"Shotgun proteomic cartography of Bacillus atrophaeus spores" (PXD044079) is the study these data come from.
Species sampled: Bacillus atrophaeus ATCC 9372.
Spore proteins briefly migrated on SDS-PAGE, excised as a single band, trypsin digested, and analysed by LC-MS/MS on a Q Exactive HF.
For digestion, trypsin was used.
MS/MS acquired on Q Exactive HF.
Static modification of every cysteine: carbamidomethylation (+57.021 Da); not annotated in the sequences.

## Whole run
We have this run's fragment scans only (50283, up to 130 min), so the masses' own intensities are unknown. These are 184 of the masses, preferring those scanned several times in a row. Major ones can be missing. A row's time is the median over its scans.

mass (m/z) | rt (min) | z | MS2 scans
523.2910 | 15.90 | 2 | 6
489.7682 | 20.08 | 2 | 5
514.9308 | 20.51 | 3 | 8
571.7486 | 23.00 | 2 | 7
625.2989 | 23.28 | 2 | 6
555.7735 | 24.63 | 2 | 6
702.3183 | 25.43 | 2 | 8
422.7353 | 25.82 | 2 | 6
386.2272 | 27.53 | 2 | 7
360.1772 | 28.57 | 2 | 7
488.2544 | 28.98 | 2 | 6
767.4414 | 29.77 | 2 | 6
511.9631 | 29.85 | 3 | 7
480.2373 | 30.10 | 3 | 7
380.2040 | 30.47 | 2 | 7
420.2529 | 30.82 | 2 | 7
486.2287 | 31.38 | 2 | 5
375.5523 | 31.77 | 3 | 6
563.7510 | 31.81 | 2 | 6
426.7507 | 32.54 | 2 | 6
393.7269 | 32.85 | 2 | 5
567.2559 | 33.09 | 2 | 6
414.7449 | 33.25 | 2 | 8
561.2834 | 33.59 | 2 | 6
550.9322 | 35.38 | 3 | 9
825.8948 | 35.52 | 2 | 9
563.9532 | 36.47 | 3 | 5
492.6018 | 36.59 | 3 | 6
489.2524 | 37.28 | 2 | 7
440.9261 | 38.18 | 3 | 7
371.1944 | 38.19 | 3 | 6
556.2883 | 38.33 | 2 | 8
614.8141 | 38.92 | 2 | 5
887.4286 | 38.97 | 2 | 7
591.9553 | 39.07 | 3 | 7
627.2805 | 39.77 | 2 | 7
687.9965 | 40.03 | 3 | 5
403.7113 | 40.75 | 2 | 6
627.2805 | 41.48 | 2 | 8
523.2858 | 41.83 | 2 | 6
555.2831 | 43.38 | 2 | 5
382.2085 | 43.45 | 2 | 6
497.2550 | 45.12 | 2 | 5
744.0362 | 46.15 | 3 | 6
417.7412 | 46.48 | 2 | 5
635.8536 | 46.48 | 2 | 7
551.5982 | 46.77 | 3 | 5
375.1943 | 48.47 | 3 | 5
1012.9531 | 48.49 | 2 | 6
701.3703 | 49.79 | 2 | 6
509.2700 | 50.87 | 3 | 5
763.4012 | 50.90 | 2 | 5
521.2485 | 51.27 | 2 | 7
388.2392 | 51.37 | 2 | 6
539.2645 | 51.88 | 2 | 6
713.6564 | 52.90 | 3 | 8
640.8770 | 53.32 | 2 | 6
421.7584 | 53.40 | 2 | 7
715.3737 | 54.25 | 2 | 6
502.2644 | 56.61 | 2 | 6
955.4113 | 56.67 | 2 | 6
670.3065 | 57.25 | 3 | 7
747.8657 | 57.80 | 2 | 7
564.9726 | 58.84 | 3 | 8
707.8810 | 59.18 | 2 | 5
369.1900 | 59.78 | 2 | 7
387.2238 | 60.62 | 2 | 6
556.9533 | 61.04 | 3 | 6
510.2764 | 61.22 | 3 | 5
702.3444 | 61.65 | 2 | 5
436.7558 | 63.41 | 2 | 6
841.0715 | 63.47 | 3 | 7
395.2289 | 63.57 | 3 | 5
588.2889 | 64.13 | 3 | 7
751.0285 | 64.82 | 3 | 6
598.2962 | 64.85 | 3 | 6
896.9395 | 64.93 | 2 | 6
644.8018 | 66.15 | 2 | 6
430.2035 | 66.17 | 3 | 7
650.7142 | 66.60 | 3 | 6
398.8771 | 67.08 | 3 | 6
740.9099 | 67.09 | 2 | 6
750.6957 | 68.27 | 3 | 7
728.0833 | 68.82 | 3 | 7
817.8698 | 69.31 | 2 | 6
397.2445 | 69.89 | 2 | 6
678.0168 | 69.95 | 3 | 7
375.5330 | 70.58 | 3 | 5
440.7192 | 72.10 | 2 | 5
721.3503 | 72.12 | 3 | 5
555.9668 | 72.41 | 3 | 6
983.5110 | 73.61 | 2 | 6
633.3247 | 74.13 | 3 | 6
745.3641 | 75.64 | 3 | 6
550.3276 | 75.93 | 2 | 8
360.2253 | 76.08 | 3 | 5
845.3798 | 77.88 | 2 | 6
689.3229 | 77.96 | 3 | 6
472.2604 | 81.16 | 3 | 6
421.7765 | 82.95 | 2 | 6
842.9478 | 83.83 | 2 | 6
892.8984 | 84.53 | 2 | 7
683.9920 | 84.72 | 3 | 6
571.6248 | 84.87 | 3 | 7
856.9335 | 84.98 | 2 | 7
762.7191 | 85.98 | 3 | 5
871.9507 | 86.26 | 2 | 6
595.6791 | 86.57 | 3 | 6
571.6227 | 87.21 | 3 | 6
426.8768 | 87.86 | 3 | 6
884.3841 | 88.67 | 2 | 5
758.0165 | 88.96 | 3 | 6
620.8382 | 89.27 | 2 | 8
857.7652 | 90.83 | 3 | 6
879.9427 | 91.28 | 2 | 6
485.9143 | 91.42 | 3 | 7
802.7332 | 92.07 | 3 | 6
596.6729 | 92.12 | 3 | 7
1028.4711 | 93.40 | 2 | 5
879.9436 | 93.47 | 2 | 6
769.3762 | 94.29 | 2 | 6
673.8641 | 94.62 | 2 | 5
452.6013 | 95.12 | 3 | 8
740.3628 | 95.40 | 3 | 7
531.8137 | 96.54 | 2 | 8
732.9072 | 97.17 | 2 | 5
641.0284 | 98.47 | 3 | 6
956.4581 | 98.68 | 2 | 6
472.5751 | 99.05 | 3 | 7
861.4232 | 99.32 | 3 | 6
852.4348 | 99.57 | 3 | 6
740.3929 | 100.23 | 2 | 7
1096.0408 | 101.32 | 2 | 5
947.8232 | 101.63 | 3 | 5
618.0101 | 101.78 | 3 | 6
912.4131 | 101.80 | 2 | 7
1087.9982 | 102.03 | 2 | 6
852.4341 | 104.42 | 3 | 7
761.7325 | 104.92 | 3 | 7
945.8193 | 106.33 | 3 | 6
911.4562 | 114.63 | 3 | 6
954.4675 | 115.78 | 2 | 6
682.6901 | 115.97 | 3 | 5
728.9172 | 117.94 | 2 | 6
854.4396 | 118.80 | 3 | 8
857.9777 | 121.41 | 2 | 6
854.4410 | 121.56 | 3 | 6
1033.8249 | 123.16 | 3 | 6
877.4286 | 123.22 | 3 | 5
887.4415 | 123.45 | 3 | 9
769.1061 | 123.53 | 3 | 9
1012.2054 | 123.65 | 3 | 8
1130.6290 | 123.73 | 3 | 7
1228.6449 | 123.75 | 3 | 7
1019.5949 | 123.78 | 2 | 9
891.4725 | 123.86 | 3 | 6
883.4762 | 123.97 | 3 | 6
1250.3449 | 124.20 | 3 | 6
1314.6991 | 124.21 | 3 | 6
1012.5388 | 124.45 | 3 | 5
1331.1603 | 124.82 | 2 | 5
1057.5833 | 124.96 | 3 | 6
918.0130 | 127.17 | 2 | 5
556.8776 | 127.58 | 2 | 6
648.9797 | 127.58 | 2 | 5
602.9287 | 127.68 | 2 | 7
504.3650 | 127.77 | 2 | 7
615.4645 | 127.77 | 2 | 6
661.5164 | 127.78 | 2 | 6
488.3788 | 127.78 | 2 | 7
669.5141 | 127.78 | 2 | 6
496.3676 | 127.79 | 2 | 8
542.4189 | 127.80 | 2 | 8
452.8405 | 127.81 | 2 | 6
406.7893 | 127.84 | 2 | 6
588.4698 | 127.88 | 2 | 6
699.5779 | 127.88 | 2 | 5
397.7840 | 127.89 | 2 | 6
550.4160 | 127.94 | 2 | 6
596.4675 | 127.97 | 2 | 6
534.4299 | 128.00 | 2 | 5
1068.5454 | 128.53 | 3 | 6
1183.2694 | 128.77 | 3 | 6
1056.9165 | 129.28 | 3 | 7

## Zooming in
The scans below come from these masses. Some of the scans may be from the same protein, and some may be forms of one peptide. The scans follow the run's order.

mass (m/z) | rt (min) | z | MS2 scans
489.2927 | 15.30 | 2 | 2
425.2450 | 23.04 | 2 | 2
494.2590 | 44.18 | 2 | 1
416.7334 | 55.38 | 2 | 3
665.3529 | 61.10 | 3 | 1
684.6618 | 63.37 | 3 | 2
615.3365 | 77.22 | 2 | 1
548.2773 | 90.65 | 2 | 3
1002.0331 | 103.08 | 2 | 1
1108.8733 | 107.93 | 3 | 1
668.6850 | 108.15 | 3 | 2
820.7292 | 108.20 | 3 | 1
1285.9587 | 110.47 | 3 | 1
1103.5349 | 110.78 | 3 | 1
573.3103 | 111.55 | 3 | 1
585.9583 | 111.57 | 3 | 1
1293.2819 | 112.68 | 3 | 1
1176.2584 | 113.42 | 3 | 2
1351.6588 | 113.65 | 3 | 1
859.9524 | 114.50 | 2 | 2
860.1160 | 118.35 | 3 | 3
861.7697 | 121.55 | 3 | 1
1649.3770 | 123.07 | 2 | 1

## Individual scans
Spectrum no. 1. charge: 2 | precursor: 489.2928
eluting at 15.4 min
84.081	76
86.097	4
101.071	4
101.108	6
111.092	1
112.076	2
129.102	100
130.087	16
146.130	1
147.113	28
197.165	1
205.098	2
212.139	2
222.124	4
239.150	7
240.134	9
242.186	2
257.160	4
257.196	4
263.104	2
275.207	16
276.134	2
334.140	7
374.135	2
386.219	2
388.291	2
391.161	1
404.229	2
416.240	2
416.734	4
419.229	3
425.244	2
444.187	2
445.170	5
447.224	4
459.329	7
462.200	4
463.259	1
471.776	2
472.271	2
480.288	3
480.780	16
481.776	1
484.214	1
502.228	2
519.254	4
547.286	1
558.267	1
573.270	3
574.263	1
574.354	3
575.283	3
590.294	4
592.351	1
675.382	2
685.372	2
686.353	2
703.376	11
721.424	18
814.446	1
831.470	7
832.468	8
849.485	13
Fragment matches: 147.113: y1+ | 275.207: y2+ | 388.291: y3+ | 459.329: y4+ | 574.354: y5+ | 721.424: y6+ | 849.485: y7+ | 425.244: y7++ | 257.160: b2+ | 404.229: b3+ | 519.254: b4+ | 590.294: b5+ | 703.376: b6+ | 831.470: b7+ | 416.240: b7++ | 129.102: y1-H2O+ | 130.087: y1-NH3+ | 257.196: y2-H2O+ | 416.734: y7-NH3++ | 239.150: b2-H2O+ | 240.134: b2-NH3+ | 386.219: b3-H2O+ | 502.228: b4-NH3+ | 573.270: b5-NH3+ | 685.372: b6-H2O+ | 686.353: b6-NH3+ | 814.446: b7-NH3+ | 101.108: a1+ | 675.382: a6+ | 480.288: p-H2O++ | 480.780: p-NH3++ | 242.186: internal IK | 263.104: internal FD | 276.134: internal QF | 334.140: internal FDA | 391.161: internal QFD | 447.224: internal FDAI | 462.200: internal QFDA | 84.081: imm(K-NH3) | 86.097: imm(L/I) | 101.071: imm(Q)
Candidate: KQFDAIKK
Estimated confidence: 99%
Other contenders: n/a

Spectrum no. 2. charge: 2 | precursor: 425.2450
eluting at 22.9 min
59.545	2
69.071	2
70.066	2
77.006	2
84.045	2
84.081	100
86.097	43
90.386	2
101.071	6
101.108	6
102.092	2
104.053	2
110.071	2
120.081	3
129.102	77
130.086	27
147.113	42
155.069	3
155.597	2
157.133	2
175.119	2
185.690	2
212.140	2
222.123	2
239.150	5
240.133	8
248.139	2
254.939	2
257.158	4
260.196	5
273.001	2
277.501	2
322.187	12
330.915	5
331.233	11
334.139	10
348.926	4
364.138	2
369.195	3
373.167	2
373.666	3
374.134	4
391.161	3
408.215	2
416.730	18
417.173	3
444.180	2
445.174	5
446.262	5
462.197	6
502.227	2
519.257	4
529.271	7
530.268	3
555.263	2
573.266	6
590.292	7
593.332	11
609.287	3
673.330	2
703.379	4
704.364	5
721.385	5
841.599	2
Relative to scan 1, the neutral mass is about 128.10 Da lighter. Recurring here: that scan's b2+, b4+, b5+, b6+ and y1+. Moved by the same mass: that scan's y3+ to 260.196 (y2+ here), y4+ to 331.233 (y3+ here), y5+ to 446.262 (y4+ here), y6+ to 593.332 (y5+ here), y7+ to 721.385 (y6+ here).
Fragment matches: 147.113: y1+ | 260.196: y2+ | 331.233: y3+ | 446.262: y4+ | 593.332: y5+ | 721.385: y6+ | 257.158: b2+ | 519.257: b4+ | 590.292: b5+ | 703.379: b6+ | 129.102: y1-H2O+ | 130.086: y1-NH3+ | 704.364: y6-NH3+ | 239.150: b2-H2O+ | 240.133: b2-NH3+ | 502.227: b4-NH3+ | 573.266: b5-NH3+ | 101.108: a1+ | 416.730: p-NH3++ | 334.139: internal FDA | 391.161: internal QFD | 462.197: internal QFDA | 84.045: imm(Q-NH3) | 84.081: imm(K-NH3) | 86.097: imm(L/I) | 101.071: imm(Q) | 120.081: imm(F)
Candidate: KQFDAIK
Estimated confidence: 99%
Other contenders: n/a

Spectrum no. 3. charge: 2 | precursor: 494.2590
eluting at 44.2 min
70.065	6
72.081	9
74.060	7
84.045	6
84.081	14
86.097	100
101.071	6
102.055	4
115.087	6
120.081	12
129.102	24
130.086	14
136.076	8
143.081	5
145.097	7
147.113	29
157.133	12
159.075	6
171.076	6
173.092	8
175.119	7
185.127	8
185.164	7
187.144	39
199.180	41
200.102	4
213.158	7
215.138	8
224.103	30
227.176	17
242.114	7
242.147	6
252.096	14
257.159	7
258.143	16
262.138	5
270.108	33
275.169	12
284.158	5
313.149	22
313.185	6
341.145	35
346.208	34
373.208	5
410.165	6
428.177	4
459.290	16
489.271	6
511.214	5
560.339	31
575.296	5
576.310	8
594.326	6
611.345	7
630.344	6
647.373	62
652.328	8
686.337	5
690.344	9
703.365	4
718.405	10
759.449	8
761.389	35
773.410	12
Fragment matches: 147.113: y1+ | 275.169: y2+ | 346.208: y3+ | 459.290: y4+ | 560.339: y5+ | 647.373: y6+ | 718.405: y7+ | 270.108: b3+ | 341.145: b4+ | 428.177: b5+ | 129.102: y1-H2O+ | 130.086: y1-NH3+ | 257.159: y2-H2O+ | 258.143: y2-NH3+ | 630.344: y6-NH3+ | 252.096: b3-H2O+ | 410.165: b5-H2O+ | 511.214: b6-H2O+ | 84.045: a1+ | 171.076: a2+ | 242.114: a3+ | 313.149: a4+ | 115.087: internal AA-CO | 143.081: internal AA | 157.133: internal IA-CO | 159.075: internal SA | 185.127: internal IA | 187.144: internal TI-CO | 200.102: internal AQ | 215.138: internal TI | 313.185: internal IAQ | 373.208: internal ASTI | 74.060: imm(T) | 84.081: imm(K-NH3) | 86.097: imm(L/I) | 101.071: imm(Q)
Candidate: (pyro)-QSAASTIAQK
Estimated confidence: 99%
Other contenders: n/a

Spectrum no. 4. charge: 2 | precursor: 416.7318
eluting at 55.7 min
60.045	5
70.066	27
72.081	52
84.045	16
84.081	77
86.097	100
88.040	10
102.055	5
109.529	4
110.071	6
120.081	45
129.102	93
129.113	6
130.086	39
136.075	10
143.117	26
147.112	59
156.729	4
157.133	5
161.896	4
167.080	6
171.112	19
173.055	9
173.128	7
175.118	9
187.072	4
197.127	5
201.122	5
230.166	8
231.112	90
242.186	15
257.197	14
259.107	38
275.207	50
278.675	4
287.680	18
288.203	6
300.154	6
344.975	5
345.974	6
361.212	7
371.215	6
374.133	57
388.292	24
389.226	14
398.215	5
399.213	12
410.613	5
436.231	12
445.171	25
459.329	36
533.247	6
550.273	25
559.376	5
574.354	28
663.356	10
Against scan 1, the neutral mass is about 145.12 Da lighter. Recurring here: that scan's y1+, y2+, y3+, y4+ and y5+. Moved by the same mass: scan 1's b3+ to 259.107 (b2+ here), b4+ to 374.133 (b3+ here), b5+ to 445.171 (b4+ here).
Fragment matches: 147.112: y1+ | 275.207: y2+ | 388.292: y3+ | 459.329: y4+ | 230.166: y4++ | 574.354: y5+ | 287.680: y5++ | 361.212: y6++ | 259.107: b2+ | 374.133: b3+ | 445.171: b4+ | 129.102: y1-H2O+ | 130.086: y1-NH3+ | 257.197: y2-H2O+ | 278.675: y5-H2O++ | 84.045: a1+ | 231.112: a2+ | 187.072: internal DA | 242.186: internal IK | 300.154: internal DAI | 84.081: imm(K-NH3) | 86.097: imm(L/I) | 88.040: imm(D) | 120.081: imm(F)
Candidate: (pyro)-QFDAIKK
Estimated confidence: 99%
Other contenders: n/a

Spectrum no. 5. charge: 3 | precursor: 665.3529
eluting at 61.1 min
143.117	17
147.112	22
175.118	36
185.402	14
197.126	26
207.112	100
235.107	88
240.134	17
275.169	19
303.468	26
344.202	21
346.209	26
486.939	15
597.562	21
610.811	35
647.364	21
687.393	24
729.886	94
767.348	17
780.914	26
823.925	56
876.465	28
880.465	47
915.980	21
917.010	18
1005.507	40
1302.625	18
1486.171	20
Relative to scan 3, the neutral mass is about 1006.53 Da heavier. The peaks in common include scan 3's y1+, y2+, y3+ and y6+.
Fragment matches: 147.112: y1+ | 275.169: y2+ | 346.209: y3+ | 647.364: y6+ | 876.465: y9+ | 1005.507: y10+ | 729.886: y14++ | 823.925: y16++ | 880.465: y17++ | 915.980: y18++ | 235.107: b2+ | 207.112: a2+ | 197.126: internal PV
Candidate: YAISTPVEKQ(deam)SAASTIAQK
Estimated confidence: 98%
Other contenders: n/a

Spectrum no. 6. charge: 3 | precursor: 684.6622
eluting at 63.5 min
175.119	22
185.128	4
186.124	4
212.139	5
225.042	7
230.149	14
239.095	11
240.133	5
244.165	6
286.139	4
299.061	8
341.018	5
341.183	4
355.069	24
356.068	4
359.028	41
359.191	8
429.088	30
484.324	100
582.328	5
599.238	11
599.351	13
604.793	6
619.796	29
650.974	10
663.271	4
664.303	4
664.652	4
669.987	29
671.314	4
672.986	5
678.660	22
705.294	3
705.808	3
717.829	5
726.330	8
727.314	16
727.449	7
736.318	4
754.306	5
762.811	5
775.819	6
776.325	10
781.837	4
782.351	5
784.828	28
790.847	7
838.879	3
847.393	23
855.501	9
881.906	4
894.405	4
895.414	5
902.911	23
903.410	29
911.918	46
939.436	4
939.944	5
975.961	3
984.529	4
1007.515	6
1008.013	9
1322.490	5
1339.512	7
Fragment matches: 175.119: y1+ | 484.324: y4+ | 599.351: y5+ | 727.449: y6+ | 855.501: y7+ | 726.330: y11++ | 790.847: y12++ | 847.393: y13++ | 911.918: y14++ | 975.961: y15++ | 650.974: y15+++ | 230.149: b2+ | 359.191: b3+ | 599.238: b9++ | 663.271: b10++ | 727.314: b11++ | 784.828: b12++ | 939.436: b15++ | 582.328: y5-NH3+ | 838.879: y13-NH3++ | 902.911: y14-H2O++ | 903.410: y14-NH3++ | 212.139: b2-H2O+ | 341.183: b3-H2O+ | 775.819: b12-H2O++ | 678.660: p-H2O+++ | 776.325: b12-H2O++ M+1 | 939.944: b15++ M+1
Candidate: TKEIENEWEQKDPLVR with a calcium ion in place of two protons (+37.947 Da); the site is not settled
Estimated confidence: 90%
Other contenders: n/a

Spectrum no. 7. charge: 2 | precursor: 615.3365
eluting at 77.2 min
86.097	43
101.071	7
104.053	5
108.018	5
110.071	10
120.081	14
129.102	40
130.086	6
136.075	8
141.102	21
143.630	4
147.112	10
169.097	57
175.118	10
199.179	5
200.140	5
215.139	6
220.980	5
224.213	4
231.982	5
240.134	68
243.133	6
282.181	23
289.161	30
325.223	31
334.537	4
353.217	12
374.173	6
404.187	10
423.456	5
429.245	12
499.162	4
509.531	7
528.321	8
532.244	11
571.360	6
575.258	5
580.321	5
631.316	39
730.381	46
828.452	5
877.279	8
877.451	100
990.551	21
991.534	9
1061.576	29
Fragment matches: 175.118: y1+ | 289.161: y2+ | 404.187: y3+ | 532.244: y4+ | 631.316: y5+ | 730.381: y6+ | 877.451: y7+ | 1061.576: y9+ | 169.097: b2+ | 240.134: b3+ | 353.217: b4+ | 141.102: a2+ | 325.223: a4+ | 282.181: internal PAI | 86.097: imm(L/I) | 101.071: imm(Q) | 120.081: imm(F)
Candidate: APAIFVVQN(deam)NR
Estimated confidence: 95%
Other contenders: n/a

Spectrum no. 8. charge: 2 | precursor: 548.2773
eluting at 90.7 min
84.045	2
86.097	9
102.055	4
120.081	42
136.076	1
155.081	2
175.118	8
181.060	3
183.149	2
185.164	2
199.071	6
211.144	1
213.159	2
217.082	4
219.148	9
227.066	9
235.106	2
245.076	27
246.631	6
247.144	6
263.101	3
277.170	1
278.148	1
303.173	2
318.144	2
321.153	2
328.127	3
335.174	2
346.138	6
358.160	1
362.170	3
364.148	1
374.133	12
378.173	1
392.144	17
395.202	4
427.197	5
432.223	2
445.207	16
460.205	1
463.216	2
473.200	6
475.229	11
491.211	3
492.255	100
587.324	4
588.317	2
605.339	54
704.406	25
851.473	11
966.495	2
Fragment matches: 175.118: y1+ | 395.202: y3+ | 492.255: y4+ | 246.631: y4++ | 605.339: y5+ | 303.173: y5++ | 704.406: y6+ | 851.473: y7+ | 966.495: y8+ | 245.076: b2+ | 392.144: b3+ | 491.211: b4+ | 321.153: y2-NH3+ | 378.173: y3-NH3+ | 475.229: y4-NH3+ | 588.317: y5-NH3+ | 227.066: b2-H2O+ | 374.133: b3-H2O+ | 473.200: b4-H2O+ | 102.055: a1+ | 217.082: a2+ | 364.148: a3+ | 463.216: a4+ | 155.081: internal PG | 183.149: internal LP-CO | 185.164: internal VL-CO | 211.144: internal LP | 213.159: internal VL | 219.148: internal FV-CO | 235.106: internal DF-CO | 247.144: internal FV | 263.101: internal DF | 318.144: internal PGY | 362.170: internal DFV | 84.045: imm(E-H2O) | 86.097: imm(L/I) | 120.081: imm(F) | 136.076: imm(Y)
Candidate: EDFVLPGYR
Estimated confidence: 99%
Other contenders: n/a

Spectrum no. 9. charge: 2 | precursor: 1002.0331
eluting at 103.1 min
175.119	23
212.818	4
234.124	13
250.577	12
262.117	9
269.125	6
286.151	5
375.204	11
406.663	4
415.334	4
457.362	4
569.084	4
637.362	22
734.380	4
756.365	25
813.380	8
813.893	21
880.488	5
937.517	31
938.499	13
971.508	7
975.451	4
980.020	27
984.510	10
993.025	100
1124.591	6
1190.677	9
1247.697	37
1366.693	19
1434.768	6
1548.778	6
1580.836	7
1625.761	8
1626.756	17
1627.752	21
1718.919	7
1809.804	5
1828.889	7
Fragment matches: 175.119: y1+ | 637.362: y5+ | 1190.677: y10+ | 1247.697: y11+ | 937.517: y17++ | 286.151: b2+ | 756.365: b7+ | 813.380: b8+ | 1124.591: b11+ | 1366.693: b13+ | 734.380: b14++ | 1580.836: b15+ | 269.125: b2-NH3+ | 993.025: p-H2O++
Candidate: ERAVNGEGPTLIETLTFR
Estimated confidence: 99%
Other contenders: n/a

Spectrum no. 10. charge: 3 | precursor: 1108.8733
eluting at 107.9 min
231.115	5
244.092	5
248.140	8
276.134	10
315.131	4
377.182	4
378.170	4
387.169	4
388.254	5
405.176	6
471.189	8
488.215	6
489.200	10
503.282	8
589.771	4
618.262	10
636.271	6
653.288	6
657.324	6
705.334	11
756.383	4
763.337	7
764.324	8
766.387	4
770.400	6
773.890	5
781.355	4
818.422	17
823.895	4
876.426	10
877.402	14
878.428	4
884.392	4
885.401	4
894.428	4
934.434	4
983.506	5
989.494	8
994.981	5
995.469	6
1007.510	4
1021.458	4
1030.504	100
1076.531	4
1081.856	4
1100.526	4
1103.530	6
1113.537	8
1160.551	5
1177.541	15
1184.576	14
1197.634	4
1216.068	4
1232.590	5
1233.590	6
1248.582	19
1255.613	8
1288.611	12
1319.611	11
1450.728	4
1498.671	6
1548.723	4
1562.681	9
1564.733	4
Fragment matches: 388.254: y3+ | 503.282: y4+ | 705.334: y6+ | 818.422: y7+ | 1030.504: y9+ | 1177.541: y10+ | 1248.582: y11+ | 1319.611: y12+ | 1562.681: y14+ | 1216.068: y22++ | 276.134: b2+ | 405.176: b3+ | 653.288: b5+ | 781.355: b6+ | 894.428: b7+ | 1007.510: b8+ | 1113.537: y10-CH4SO+ | 1184.576: y11-CH4SO+ | 1255.613: y12-CH4SO+ | 387.169: b3-H2O+ | 488.215: b4-H2O+ | 489.200: b4-NH3+ | 636.271: b5-NH3+ | 763.337: b6-H2O+ | 764.324: b6-NH3+ | 876.426: b7-H2O+ | 877.402: b7-NH3+ | 989.494: b8-H2O+ | 1232.590: b10-H2O+ | 1233.590: b10-NH3+ | 773.890: b13-H2O++ | 823.895: b14-NH3++ | 994.981: b17-NH3++ | 248.140: a2+ | 377.182: a3+ | 244.092: internal NE | 315.131: internal NEA
Candidate: QFETFQILNEKGEVVNEAAM(ox)PDLSDDQLK
Estimated confidence: 99%
Other contenders: n/a

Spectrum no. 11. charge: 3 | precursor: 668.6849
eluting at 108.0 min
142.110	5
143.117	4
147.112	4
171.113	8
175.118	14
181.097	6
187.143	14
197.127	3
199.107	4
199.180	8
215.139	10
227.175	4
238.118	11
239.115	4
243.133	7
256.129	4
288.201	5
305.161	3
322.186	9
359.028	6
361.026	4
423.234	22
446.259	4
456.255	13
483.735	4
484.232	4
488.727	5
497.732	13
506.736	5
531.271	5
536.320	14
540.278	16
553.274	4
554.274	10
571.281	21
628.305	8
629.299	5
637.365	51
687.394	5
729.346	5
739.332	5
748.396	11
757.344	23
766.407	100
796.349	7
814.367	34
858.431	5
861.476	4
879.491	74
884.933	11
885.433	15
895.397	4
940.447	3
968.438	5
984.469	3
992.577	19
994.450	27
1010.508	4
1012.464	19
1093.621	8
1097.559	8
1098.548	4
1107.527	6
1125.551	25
Compared with scan 9, this peptide measures about 0.98 Da heavier. Shared peaks include that scan's y1+ and y5+. Moved by the same mass: that scan's b7+ to 757.344, b8+ to 814.367, b11+ to 1125.551.
Fragment matches: 175.118: y1+ | 322.186: y2+ | 423.234: y3+ | 536.320: y4+ | 637.365: y5+ | 766.407: y6+ | 879.491: y7+ | 992.577: y8+ | 1093.621: y9+ | 456.255: b4+ | 571.281: b5+ | 628.305: b6+ | 757.344: b7+ | 814.367: b8+ | 1012.464: b10+ | 506.736: b10++ | 1125.551: b11+ | 305.161: y2-NH3+ | 748.396: y6-H2O+ | 861.476: y7-H2O+ | 553.274: b5-H2O+ | 739.332: b7-H2O+ | 796.349: b8-H2O+ | 994.450: b10-H2O+ | 497.732: b10-H2O++ | 554.274: b11-H2O++ | 729.346: a7+ | 984.469: a10+ | 1097.559: a11+ | 143.117: internal AV-CO | 171.113: internal AV | 181.097: internal PT-H2O | 187.143: internal TL-CO | 197.127: internal TL-H2O | 199.107: internal PT | 199.180: internal LI-CO | 215.139: internal TL | 227.175: internal LI | 238.118: internal GPT-H2O | 243.133: internal IE | 256.129: internal GPT
Candidate: ERAVN(deam)GEGPTLIETLTFR
Estimated confidence: 99%
Other contenders: n/a

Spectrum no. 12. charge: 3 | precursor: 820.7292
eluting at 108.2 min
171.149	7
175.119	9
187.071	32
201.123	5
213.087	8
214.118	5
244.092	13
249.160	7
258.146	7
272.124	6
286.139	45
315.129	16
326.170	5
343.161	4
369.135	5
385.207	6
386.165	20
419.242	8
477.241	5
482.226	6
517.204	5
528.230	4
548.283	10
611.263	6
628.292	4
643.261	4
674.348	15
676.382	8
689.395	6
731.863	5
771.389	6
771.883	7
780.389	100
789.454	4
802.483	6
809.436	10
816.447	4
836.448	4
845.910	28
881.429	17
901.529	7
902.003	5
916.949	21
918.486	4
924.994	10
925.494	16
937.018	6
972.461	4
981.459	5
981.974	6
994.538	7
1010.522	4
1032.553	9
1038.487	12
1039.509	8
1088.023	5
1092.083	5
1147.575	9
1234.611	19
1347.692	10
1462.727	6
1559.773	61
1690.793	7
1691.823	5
Fragment matches: 175.119: y1+ | 419.242: y3+ | 548.283: y4+ | 676.382: y5+ | 1032.553: y8+ | 1147.575: y9+ | 1234.611: y10+ | 1347.692: y11+ | 674.348: y11++ | 1462.727: y12+ | 731.863: y12++ | 1559.773: y13+ | 780.389: y13++ | 845.910: y14++ | 881.429: y15++ | 916.949: y16++ | 981.459: y17++ | 1038.487: y18++ | 1088.023: y19++ | 187.071: b2+ | 286.139: b3+ | 385.207: b4+ | 628.292: b6+ | 771.389: y13-H2O++ | 771.883: y13-NH3++ | 972.461: y17-H2O++ | 482.226: b5-NH3+ | 611.263: b6-NH3+ | 258.146: a3+ | 201.123: internal LS | 213.087: internal PD | 214.118: internal VN | 244.092: internal NE | 272.124: internal EAA | 315.129: internal NEA | 326.170: internal PDL | 343.161: internal VNE | 386.165: internal NEAA | 528.230: internal PDLSD
Candidate: GEVVNEAAMPDLSDDQLKELMR
Estimated confidence: 99%
Other contenders: n/a

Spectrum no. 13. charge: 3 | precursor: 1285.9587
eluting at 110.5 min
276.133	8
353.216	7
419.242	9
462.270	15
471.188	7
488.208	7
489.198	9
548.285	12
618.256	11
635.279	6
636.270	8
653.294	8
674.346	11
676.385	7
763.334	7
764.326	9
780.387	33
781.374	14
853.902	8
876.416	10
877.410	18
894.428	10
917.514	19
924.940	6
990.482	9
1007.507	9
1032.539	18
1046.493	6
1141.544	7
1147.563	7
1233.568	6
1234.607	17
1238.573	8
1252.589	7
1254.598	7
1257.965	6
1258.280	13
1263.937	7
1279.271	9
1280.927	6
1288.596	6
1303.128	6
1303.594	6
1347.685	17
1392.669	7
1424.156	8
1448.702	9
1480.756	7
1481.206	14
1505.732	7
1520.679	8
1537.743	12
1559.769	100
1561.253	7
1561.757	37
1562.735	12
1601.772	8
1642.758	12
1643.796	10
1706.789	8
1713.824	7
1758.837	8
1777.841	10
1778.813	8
Fragment matches: 419.242: y3+ | 548.285: y4+ | 676.385: y5+ | 917.514: y7+ | 1032.539: y8+ | 1147.563: y9+ | 1234.607: y10+ | 1347.685: y11+ | 674.346: y11++ | 1559.769: y13+ | 780.387: y13++ | 1706.789: y14+ | 853.902: y14++ | 1777.841: y15+ | 924.940: y16++ | 1303.128: y23++ | 1481.206: y26++ | 1537.743: y27++ | 1601.772: y28++ | 276.133: b2+ | 653.294: b5+ | 894.428: b7+ | 1007.507: b8+ | 488.208: b4-H2O+ | 489.198: b4-NH3+ | 635.279: b5-H2O+ | 636.270: b5-NH3+ | 763.334: b6-H2O+ | 764.326: b6-NH3+ | 876.416: b7-H2O+ | 877.410: b7-NH3+ | 990.482: b8-NH3+ | 1233.568: b10-NH3+
Candidate: QFETFQILNEKGEVVN(deam)EAAM(ox)PDLSDDQLKELMR at M+1
Estimated confidence: 50%
Other contenders: QFETFQILN(deam)EKGEVVNEAAM(ox)PDLSDDQLKELMR at M+1 (35%)

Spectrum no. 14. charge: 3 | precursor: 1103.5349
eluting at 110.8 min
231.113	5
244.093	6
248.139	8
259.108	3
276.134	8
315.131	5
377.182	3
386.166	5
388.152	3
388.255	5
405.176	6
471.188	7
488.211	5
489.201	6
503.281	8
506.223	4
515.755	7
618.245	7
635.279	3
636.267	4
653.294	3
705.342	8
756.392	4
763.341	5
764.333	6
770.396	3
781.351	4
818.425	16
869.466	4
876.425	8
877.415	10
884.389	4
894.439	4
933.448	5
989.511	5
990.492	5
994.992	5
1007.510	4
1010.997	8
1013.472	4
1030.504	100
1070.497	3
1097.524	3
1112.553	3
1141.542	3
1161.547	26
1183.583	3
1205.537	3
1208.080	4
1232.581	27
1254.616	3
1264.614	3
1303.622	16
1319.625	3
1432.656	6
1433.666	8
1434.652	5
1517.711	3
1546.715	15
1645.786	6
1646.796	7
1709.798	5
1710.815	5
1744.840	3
Against scan 10, the neutral mass is about 16.02 Da lighter. Recurring here: scan 10's b6+, b7+, b8+, y3+, y4+, y6+, y7+ and y9+. Shifted by that mass, divided by the ion's charge: scan 10's y10+ to 1161.547, y11+ to 1232.581, y12+ to 1303.622, y22++ to 1208.080.
Fragment matches: 388.255: y3+ | 503.281: y4+ | 705.342: y6+ | 818.425: y7+ | 933.448: y8+ | 1030.504: y9+ | 515.755: y9++ | 1161.547: y10+ | 1232.581: y11+ | 1303.622: y12+ | 1432.656: y13+ | 1546.715: y14+ | 1645.786: y15+ | 1744.840: y16+ | 1208.080: y22++ | 1264.614: y23++ | 276.134: b2+ | 405.176: b3+ | 506.223: b4+ | 653.294: b5+ | 781.351: b6+ | 894.439: b7+ | 1007.510: b8+ | 1013.472: y9-NH3+ | 259.108: b2-NH3+ | 388.152: b3-NH3+ | 488.211: b4-H2O+ | 489.201: b4-NH3+ | 635.279: b5-H2O+ | 636.267: b5-NH3+ | 763.341: b6-H2O+ | 764.333: b6-NH3+ | 876.425: b7-H2O+ | 877.415: b7-NH3+ | 989.511: b8-H2O+ | 990.492: b8-NH3+ | 1646.796: b14-NH3+ | 994.992: b17-NH3++ | 248.139: a2+ | 377.182: a3+ | 1097.524: p-H2O+++ | 244.093: internal NE | 315.131: internal NEA | 386.166: internal NEAA | 1433.666: y13+ M+1
Candidate: QFETFQILNEKGEVVNEAAMPDLSDDQLK
Estimated confidence: 99%
Other contenders: n/a

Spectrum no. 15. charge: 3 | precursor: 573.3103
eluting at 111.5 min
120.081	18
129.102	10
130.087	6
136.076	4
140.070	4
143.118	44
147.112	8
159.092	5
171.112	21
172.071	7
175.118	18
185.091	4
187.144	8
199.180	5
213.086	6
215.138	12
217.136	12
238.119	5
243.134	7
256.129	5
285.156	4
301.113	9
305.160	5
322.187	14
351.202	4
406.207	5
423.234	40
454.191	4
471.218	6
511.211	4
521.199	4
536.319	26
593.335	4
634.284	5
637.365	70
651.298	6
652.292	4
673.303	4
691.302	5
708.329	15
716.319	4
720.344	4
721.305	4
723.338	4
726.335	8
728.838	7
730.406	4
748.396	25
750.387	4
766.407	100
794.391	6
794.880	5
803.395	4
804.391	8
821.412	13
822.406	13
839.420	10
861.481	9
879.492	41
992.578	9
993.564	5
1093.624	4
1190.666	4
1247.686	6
Against scan 9, this peptide measures about 285.14 Da lighter. The peaks in common include scan 9's y1+, y5+, y10+ and y11+. Shifted by that mass: that scan's b7+ to 471.218 (b5+ here).
Fragment matches: 175.118: y1+ | 322.187: y2+ | 423.234: y3+ | 536.319: y4+ | 637.365: y5+ | 766.407: y6+ | 879.492: y7+ | 992.578: y8+ | 1093.624: y9+ | 1190.666: y10+ | 1247.686: y11+ | 171.112: b2+ | 285.156: b3+ | 471.218: b5+ | 726.335: b8+ | 839.420: b9+ | 305.160: y2-NH3+ | 406.207: y3-NH3+ | 748.396: y6-H2O+ | 861.481: y7-H2O+ | 454.191: b5-NH3+ | 511.211: b6-NH3+ | 708.329: b8-H2O+ | 821.412: b9-H2O+ | 143.118: a2+ | 172.071: internal NG | 187.144: internal TL-CO | 215.138: internal TL | 238.119: internal GPT-H2O | 243.134: internal IE | 256.129: internal GPT | 301.113: internal NGE | 120.081: imm(F)
Candidate: AVNGEGPTLIETLTFR
Estimated confidence: 99%
Other contenders: n/a

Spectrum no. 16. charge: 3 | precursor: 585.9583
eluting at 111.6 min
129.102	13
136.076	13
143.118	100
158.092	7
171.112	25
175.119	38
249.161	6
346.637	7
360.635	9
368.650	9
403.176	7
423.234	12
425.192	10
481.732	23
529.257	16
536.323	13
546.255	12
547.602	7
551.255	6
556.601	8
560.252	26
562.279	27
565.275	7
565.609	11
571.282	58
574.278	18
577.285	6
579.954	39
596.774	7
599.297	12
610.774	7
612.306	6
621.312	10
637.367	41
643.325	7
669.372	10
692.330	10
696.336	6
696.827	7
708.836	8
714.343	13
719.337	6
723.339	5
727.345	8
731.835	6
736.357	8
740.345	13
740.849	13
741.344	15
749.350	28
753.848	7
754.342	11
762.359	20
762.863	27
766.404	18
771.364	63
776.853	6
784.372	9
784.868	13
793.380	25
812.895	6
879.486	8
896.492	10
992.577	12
Against scan 15, this peptide measures about 37.94 Da heavier. Shared peaks include that scan's b2+, y1+, y3+, y4+, y5+, y6+, y7+ and y8+.
Fragment matches: 175.119: y1+ | 423.234: y3+ | 536.323: y4+ | 637.367: y5+ | 766.404: y6+ | 879.486: y7+ | 992.577: y8+ | 736.357: y13++ | 793.380: y14++ | 529.257: y14+++ | 562.279: y15+++ | 171.112: b2+ | 158.092: y1-NH3+ | 727.345: y13-H2O++ | 784.372: y14-H2O++ | 784.868: y14-NH3++ | 143.118: a2+ | 579.954: p-H2O+++
Candidate: AVNGEGPTLIETLTFR with a calcium ion in place of two protons (+37.947 Da); the site is not settled
Estimated confidence: 90%
Other contenders: n/a

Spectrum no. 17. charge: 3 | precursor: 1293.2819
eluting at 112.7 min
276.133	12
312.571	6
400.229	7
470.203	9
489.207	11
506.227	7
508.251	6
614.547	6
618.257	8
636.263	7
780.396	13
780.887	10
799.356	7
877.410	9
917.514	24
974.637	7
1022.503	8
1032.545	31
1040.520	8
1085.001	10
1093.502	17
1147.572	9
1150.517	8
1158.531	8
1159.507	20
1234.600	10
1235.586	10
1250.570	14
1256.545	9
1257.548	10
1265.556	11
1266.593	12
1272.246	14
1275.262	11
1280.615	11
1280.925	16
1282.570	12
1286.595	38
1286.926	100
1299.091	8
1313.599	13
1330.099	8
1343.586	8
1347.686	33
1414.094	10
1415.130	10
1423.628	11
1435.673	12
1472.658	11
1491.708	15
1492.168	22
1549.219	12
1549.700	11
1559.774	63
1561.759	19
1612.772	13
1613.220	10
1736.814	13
Fragment matches: 917.514: y7+ | 1032.545: y8+ | 1147.572: y9+ | 1234.600: y10+ | 1347.686: y11+ | 1559.774: y13+ | 780.396: y13++ | 1250.570: y22++ | 1549.219: y27++ | 276.133: b2+ | 506.227: b4+ | 1423.628: b25++ | 489.207: b4-NH3+ | 636.263: b5-NH3+ | 877.410: b7-NH3+ | 1257.548: b22-NH3++ | 1313.599: b23-H2O++ | 1415.130: b25-NH3++ | 1472.658: b26-NH3++
Candidate: QFETFQILNEKGEVVNEAAM(ox)PDLSDDQLKELMR plus an aluminium ion in place of three protons (+23.958 Da), site not determined
Estimated confidence: 40%
Other contenders: another sequence or form (60%)

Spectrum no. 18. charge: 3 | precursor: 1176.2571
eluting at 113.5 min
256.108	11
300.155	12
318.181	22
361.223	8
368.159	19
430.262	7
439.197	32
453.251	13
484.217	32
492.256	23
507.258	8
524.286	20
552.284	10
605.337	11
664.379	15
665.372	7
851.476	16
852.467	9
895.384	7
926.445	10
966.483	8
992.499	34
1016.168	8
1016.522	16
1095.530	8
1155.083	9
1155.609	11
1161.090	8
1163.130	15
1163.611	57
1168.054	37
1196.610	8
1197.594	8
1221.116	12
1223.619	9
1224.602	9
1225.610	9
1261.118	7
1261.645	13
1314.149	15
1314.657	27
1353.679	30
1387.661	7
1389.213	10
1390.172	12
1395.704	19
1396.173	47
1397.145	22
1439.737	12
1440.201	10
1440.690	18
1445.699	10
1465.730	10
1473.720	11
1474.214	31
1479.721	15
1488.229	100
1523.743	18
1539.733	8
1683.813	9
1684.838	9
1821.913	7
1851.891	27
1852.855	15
Compared with scan 8, the neutral mass is about 2431.21 Da heavier. Recurring here: scan 8's y4+, y5+, y7+ and y8+.
Fragment matches: 492.256: y4+ | 605.337: y5+ | 851.476: y7+ | 966.483: y8+ | 1095.530: y9+ | 1223.619: y10+ | 1161.090: y20++ | 1196.610: y21++ | 1261.118: y22++ | 1353.679: y24++ | 1389.213: y25++ | 1439.737: y26++ | 1488.229: y27++ | 1523.743: y28++ | 318.181: b3+ | 552.284: b5+ | 1479.721: y27-NH3++ | 524.286: a5+ | 368.159: internal GFY | 439.197: internal GFYA
Candidate: LGFYAPTAGQEASQIATHFALEKEDFVLPGYR
Estimated confidence: 90%
Other contenders: n/a

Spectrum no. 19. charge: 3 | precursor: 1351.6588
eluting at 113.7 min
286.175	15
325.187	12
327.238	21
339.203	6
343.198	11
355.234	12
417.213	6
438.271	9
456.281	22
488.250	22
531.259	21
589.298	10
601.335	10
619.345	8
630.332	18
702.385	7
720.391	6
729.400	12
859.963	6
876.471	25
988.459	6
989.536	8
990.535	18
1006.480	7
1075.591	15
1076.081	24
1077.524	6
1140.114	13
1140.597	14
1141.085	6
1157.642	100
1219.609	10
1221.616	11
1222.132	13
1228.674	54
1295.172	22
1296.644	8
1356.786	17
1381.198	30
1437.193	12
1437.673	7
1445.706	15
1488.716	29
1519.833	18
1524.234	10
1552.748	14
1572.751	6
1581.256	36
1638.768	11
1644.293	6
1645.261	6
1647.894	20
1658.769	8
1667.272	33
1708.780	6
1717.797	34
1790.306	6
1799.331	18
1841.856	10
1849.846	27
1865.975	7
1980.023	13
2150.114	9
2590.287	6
Fragment matches: 531.259: y4+ | 630.332: y5+ | 729.400: y6+ | 876.471: y7+ | 989.536: y8+ | 1157.642: y10+ | 1228.674: y11+ | 1356.786: y12+ | 1519.833: y13+ | 1647.894: y15+ | 859.963: y16++ | 1865.975: y17+ | 1980.023: y18+ | 990.535: y18++ | 2150.114: y20+ | 1075.591: y20++ | 1140.114: y21++ | 1221.616: y22++ | 1295.172: y23++ | 1381.198: y25++ | 1488.716: y27++ | 1524.234: y28++ | 1552.748: y29++ | 1581.256: y30++ | 1638.768: y31++ | 1667.272: y32++ | 1717.797: y33++ | 1799.331: y34++ | 1849.846: y35++ | 355.234: b4+ | 456.281: b5+ | 619.345: b6+ | 720.391: b7+ | 1006.480: b11+ | 1077.524: b12+ | 1140.597: y10-NH3+ | 1572.751: y30-NH3++ | 1658.769: y32-NH3++ | 438.271: b5-H2O+ | 601.335: b6-H2O+ | 702.385: b7-H2O+ | 988.459: b11-H2O+ | 327.238: a4+ | 286.175: internal AIT
Candidate: AVAITYTGDGGASQGDFYEGINFAGAYKAPAIFVVQNNR
Estimated confidence: 99%
Other contenders: n/a

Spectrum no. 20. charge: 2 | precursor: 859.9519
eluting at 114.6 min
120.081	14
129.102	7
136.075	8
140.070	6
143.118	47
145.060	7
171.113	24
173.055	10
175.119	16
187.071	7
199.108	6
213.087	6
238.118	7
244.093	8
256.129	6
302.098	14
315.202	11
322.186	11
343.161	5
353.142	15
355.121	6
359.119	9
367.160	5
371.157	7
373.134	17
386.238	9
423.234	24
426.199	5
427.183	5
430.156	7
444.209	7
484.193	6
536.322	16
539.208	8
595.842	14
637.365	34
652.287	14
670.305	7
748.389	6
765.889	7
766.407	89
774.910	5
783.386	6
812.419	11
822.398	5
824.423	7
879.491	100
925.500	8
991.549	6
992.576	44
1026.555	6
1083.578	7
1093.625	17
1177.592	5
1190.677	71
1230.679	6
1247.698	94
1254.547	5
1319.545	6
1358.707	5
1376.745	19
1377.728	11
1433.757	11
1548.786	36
Relative to scan 15, the neutral mass is about 0.98 Da heavier. Recurring here: that scan's y4+, y5+, y6+, y7+, y8+, y9+, y10+ and y11+.
Fragment matches: 175.119: y1+ | 322.186: y2+ | 423.234: y3+ | 536.322: y4+ | 637.365: y5+ | 766.407: y6+ | 879.491: y7+ | 992.576: y8+ | 1093.625: y9+ | 1190.677: y10+ | 595.842: y10++ | 1247.698: y11+ | 1376.745: y12+ | 1433.757: y13+ | 1548.786: y14+ | 171.113: b2+ | 343.161: b4+ | 1230.679: y11-NH3+ | 765.889: y14-H2O++ | 822.398: b9-H2O+ | 143.118: a2+ | 145.060: internal N(deam)G-CO | 173.055: internal N(deam)G | 187.071: internal GE | 199.108: internal PT | 238.118: internal GPT-H2O | 244.093: internal GEG | 256.129: internal GPT | 302.098: internal N(deam)GE | 359.119: internal N(deam)GEG | 120.081: imm(F)
Candidate: AVN(deam)GEGPTLIETLTFR
Estimated confidence: 99%
Other contenders: n/a

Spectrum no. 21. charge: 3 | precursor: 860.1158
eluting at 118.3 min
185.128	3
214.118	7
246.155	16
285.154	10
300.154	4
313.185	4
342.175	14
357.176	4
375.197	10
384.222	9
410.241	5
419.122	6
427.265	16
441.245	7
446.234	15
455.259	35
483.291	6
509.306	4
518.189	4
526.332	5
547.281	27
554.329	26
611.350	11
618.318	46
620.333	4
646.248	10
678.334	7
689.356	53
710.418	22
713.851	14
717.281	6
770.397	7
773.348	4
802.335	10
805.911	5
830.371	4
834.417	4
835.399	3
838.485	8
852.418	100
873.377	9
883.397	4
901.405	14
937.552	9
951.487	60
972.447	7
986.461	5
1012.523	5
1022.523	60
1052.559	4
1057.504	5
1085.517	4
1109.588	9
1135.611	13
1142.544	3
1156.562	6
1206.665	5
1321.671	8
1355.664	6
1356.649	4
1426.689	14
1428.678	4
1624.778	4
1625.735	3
Fragment matches: 246.155: y2+ | 375.197: y3+ | 446.234: y4+ | 547.281: y5+ | 618.318: y6+ | 689.356: y7+ | 852.418: y8+ | 951.487: y9+ | 1022.523: y10+ | 1135.611: y11+ | 1321.671: y13+ | 214.118: b3+ | 285.154: b4+ | 342.175: b5+ | 455.259: b6+ | 554.329: b7+ | 611.350: b8+ | 710.418: b9+ | 838.485: b10+ | 937.552: b11+ | 1052.559: b12+ | 1109.588: b13+ | 834.417: y8-H2O+ | 835.399: y8-NH3+ | 427.265: a6+ | 526.332: a7+ | 185.128: internal AL | 300.154: internal DAL | 313.185: internal AAGI | 384.222: internal VGVQ
Candidate: AAAAGIVGVQVDGM(ox)DALAVYAATAEAR at M+1
Estimated confidence: 90%
Other contenders: n/a

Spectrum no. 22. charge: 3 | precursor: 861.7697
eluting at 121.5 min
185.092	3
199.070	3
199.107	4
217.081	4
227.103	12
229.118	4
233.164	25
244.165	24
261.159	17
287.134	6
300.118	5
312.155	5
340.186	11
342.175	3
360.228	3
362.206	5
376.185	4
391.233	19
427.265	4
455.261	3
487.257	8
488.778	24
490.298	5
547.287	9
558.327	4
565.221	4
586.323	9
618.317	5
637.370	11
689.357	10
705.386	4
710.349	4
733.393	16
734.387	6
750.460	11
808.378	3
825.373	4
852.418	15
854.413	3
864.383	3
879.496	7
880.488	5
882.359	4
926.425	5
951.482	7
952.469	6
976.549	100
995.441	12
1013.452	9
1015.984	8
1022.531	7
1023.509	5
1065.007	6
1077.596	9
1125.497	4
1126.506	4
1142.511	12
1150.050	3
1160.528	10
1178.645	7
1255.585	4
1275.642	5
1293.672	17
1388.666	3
Fragment matches: 547.287: y5+ | 618.317: y6+ | 689.357: y7+ | 852.418: y8+ | 951.482: y9+ | 1022.531: y10+ | 1065.007: y21++ | 1150.050: y23++ | 342.175: b5+ | 455.261: b6+ | 427.265: a6+
Candidate: AAAAGIVGVQVDGMDALAVYAATAEAR, carrying a sodium ion in place of a proton (+21.982 Da) at an undetermined site
Estimated confidence: 40%
Other contenders: another sequence or form (60%)

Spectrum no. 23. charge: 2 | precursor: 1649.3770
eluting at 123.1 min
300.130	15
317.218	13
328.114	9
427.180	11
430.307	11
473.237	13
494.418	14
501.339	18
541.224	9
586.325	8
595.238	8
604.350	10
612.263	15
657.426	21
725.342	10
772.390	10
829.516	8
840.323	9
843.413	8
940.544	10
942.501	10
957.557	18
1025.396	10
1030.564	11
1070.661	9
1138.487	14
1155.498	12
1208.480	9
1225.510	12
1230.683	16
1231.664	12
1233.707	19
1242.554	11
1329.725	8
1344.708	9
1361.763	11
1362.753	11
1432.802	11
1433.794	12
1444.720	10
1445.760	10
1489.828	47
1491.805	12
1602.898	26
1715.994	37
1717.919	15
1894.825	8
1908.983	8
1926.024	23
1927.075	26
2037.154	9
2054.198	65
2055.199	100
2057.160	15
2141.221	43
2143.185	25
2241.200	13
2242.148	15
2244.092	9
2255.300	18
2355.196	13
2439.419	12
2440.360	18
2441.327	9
Fragment matches: 317.218: y3+ | 430.307: y4+ | 501.339: y5+ | 657.426: y7+ | 829.516: y9+ | 957.557: y10+ | 1070.661: y11+ | 1233.707: y12+ | 1361.763: y13+ | 1432.802: y14+ | 1489.828: y15+ | 1602.898: y16+ | 1715.994: y17+ | 2054.198: y20+ | 2141.221: y21+ | 2439.419: y24+ | 300.130: b3+ | 1155.498: b11+ | 1242.554: b12+ | 940.544: y10-NH3+ | 2037.154: y20-NH3+ | 840.323: b8-NH3+ | 1025.396: b10-NH3+ | 1138.487: b11-NH3+ | 1225.510: b12-NH3+ | 328.114: internal PDD | 427.180: internal PDDV | 541.224: internal PDDVN | 612.263: internal PDDVNA | 1433.794: y14+ M+1 | 2055.199: y20+ M+1
Candidate: GNQMPDDVNALSPQIIIGAQYIQTAGVALGLK at M+2
Estimated confidence: 98%
Other contenders: n/a

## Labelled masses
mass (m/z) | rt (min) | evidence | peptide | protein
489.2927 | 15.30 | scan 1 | KQFDAIKK | Pyruvate dehydrogenase E1 component subunit alpha (A0ABN3Z841)
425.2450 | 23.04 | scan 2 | KQFDAIK | Pyruvate dehydrogenase E1 component subunit alpha (A0ABN3Z841)
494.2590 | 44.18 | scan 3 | (pyro)-QSAASTIAQK | Pyruvate dehydrogenase E1 component subunit alpha (A0ABN3Z841)
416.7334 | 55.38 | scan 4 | (pyro)-QFDAIKK | Pyruvate dehydrogenase E1 component subunit alpha (A0ABN3Z841)
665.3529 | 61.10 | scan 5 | YAISTPVEKQ(deam)SAASTIAQK | Pyruvate dehydrogenase E1 component subunit alpha (A0ABN3Z841)
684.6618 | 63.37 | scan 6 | TKEIENEWEQKDPLVR with a calcium ion in place of two protons (+37.947 Da) (unlocalised) | Pyruvate dehydrogenase E1 component subunit alpha (A0ABN3Z841)
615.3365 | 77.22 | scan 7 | APAIFVVQN(deam)NR | Pyruvate dehydrogenase E1 component subunit alpha (A0ABN3Z841)
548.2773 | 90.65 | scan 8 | EDFVLPGYR | Pyruvate dehydrogenase E1 component subunit alpha (A0ABN3Z841)
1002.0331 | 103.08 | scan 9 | ERAVNGEGPTLIETLTFR | Pyruvate dehydrogenase E1 component subunit alpha (A0ABN3Z841)
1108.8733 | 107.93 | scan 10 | QFETFQILNEKGEVVNEAAM(ox)PDLSDDQLK | Pyruvate dehydrogenase E1 component subunit alpha (A0ABN3Z841)
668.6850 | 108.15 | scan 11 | ERAVN(deam)GEGPTLIETLTFR | Pyruvate dehydrogenase E1 component subunit alpha (A0ABN3Z841)
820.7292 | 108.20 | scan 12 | GEVVNEAAMPDLSDDQLKELMR | Pyruvate dehydrogenase E1 component subunit alpha (A0ABN3Z841)
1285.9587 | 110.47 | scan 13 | QFETFQILNEKGEVVN(deam)EAAM(ox)PDLSDDQLKELMR at M+1 (uncertain) | Pyruvate dehydrogenase E1 component subunit alpha (A0ABN3Z841)
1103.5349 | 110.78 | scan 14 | QFETFQILNEKGEVVNEAAMPDLSDDQLK | Pyruvate dehydrogenase E1 component subunit alpha (A0ABN3Z841)
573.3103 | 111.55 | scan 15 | AVNGEGPTLIETLTFR | Pyruvate dehydrogenase E1 component subunit alpha (A0ABN3Z841)
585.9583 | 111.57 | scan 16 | AVNGEGPTLIETLTFR, carrying a calcium ion in place of two protons (+37.947 Da) at an undetermined site | Pyruvate dehydrogenase E1 component subunit alpha (A0ABN3Z841)
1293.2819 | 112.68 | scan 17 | QFETFQILNEKGEVVNEAAM(ox)PDLSDDQLKELMR and an aluminium ion in place of three protons (+23.958 Da), position not fixed by the fragments (only a guess) | Pyruvate dehydrogenase E1 component subunit alpha (A0ABN3Z841), if the peptide is right
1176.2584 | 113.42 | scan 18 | LGFYAPTAGQEASQIATHFALEKEDFVLPGYR | Pyruvate dehydrogenase E1 component subunit alpha (A0ABN3Z841)
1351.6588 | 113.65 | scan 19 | AVAITYTGDGGASQGDFYEGINFAGAYKAPAIFVVQNNR | Pyruvate dehydrogenase E1 component subunit alpha (A0ABN3Z841)
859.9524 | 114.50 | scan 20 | AVN(deam)GEGPTLIETLTFR | Pyruvate dehydrogenase E1 component subunit alpha (A0ABN3Z841)
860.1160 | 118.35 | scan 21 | AAAAGIVGVQVDGM(ox)DALAVYAATAEAR at M+1 | Pyruvate dehydrogenase E1 component subunit alpha (A0ABN3Z841)
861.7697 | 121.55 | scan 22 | AAAAGIVGVQVDGMDALAVYAATAEAR plus a sodium ion in place of a proton (+21.982 Da), site not determined (only a guess) | Pyruvate dehydrogenase E1 component subunit alpha (A0ABN3Z841), if the peptide is right
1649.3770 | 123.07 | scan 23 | GNQMPDDVNALSPQIIIGAQYIQTAGVALGLK at M+2 | Pyruvate dehydrogenase E1 component subunit alpha (A0ABN3Z841)

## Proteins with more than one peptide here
- Scans 1, 2, 3, 4, 5, 6, 7, 8, 9, 10, 11, 12, 13, 14, 15, 16, 18, 19, 20, 21 and 23: 17 peptides of Pyruvate dehydrogenase E1 component subunit alpha (BATR1942_05060, A0ABN3Z841). These scans cover residues 14-54, 75-106, 131-162, 168-270 and 286-301 of its 371 residues. Scans 17 and 22 may belong here too.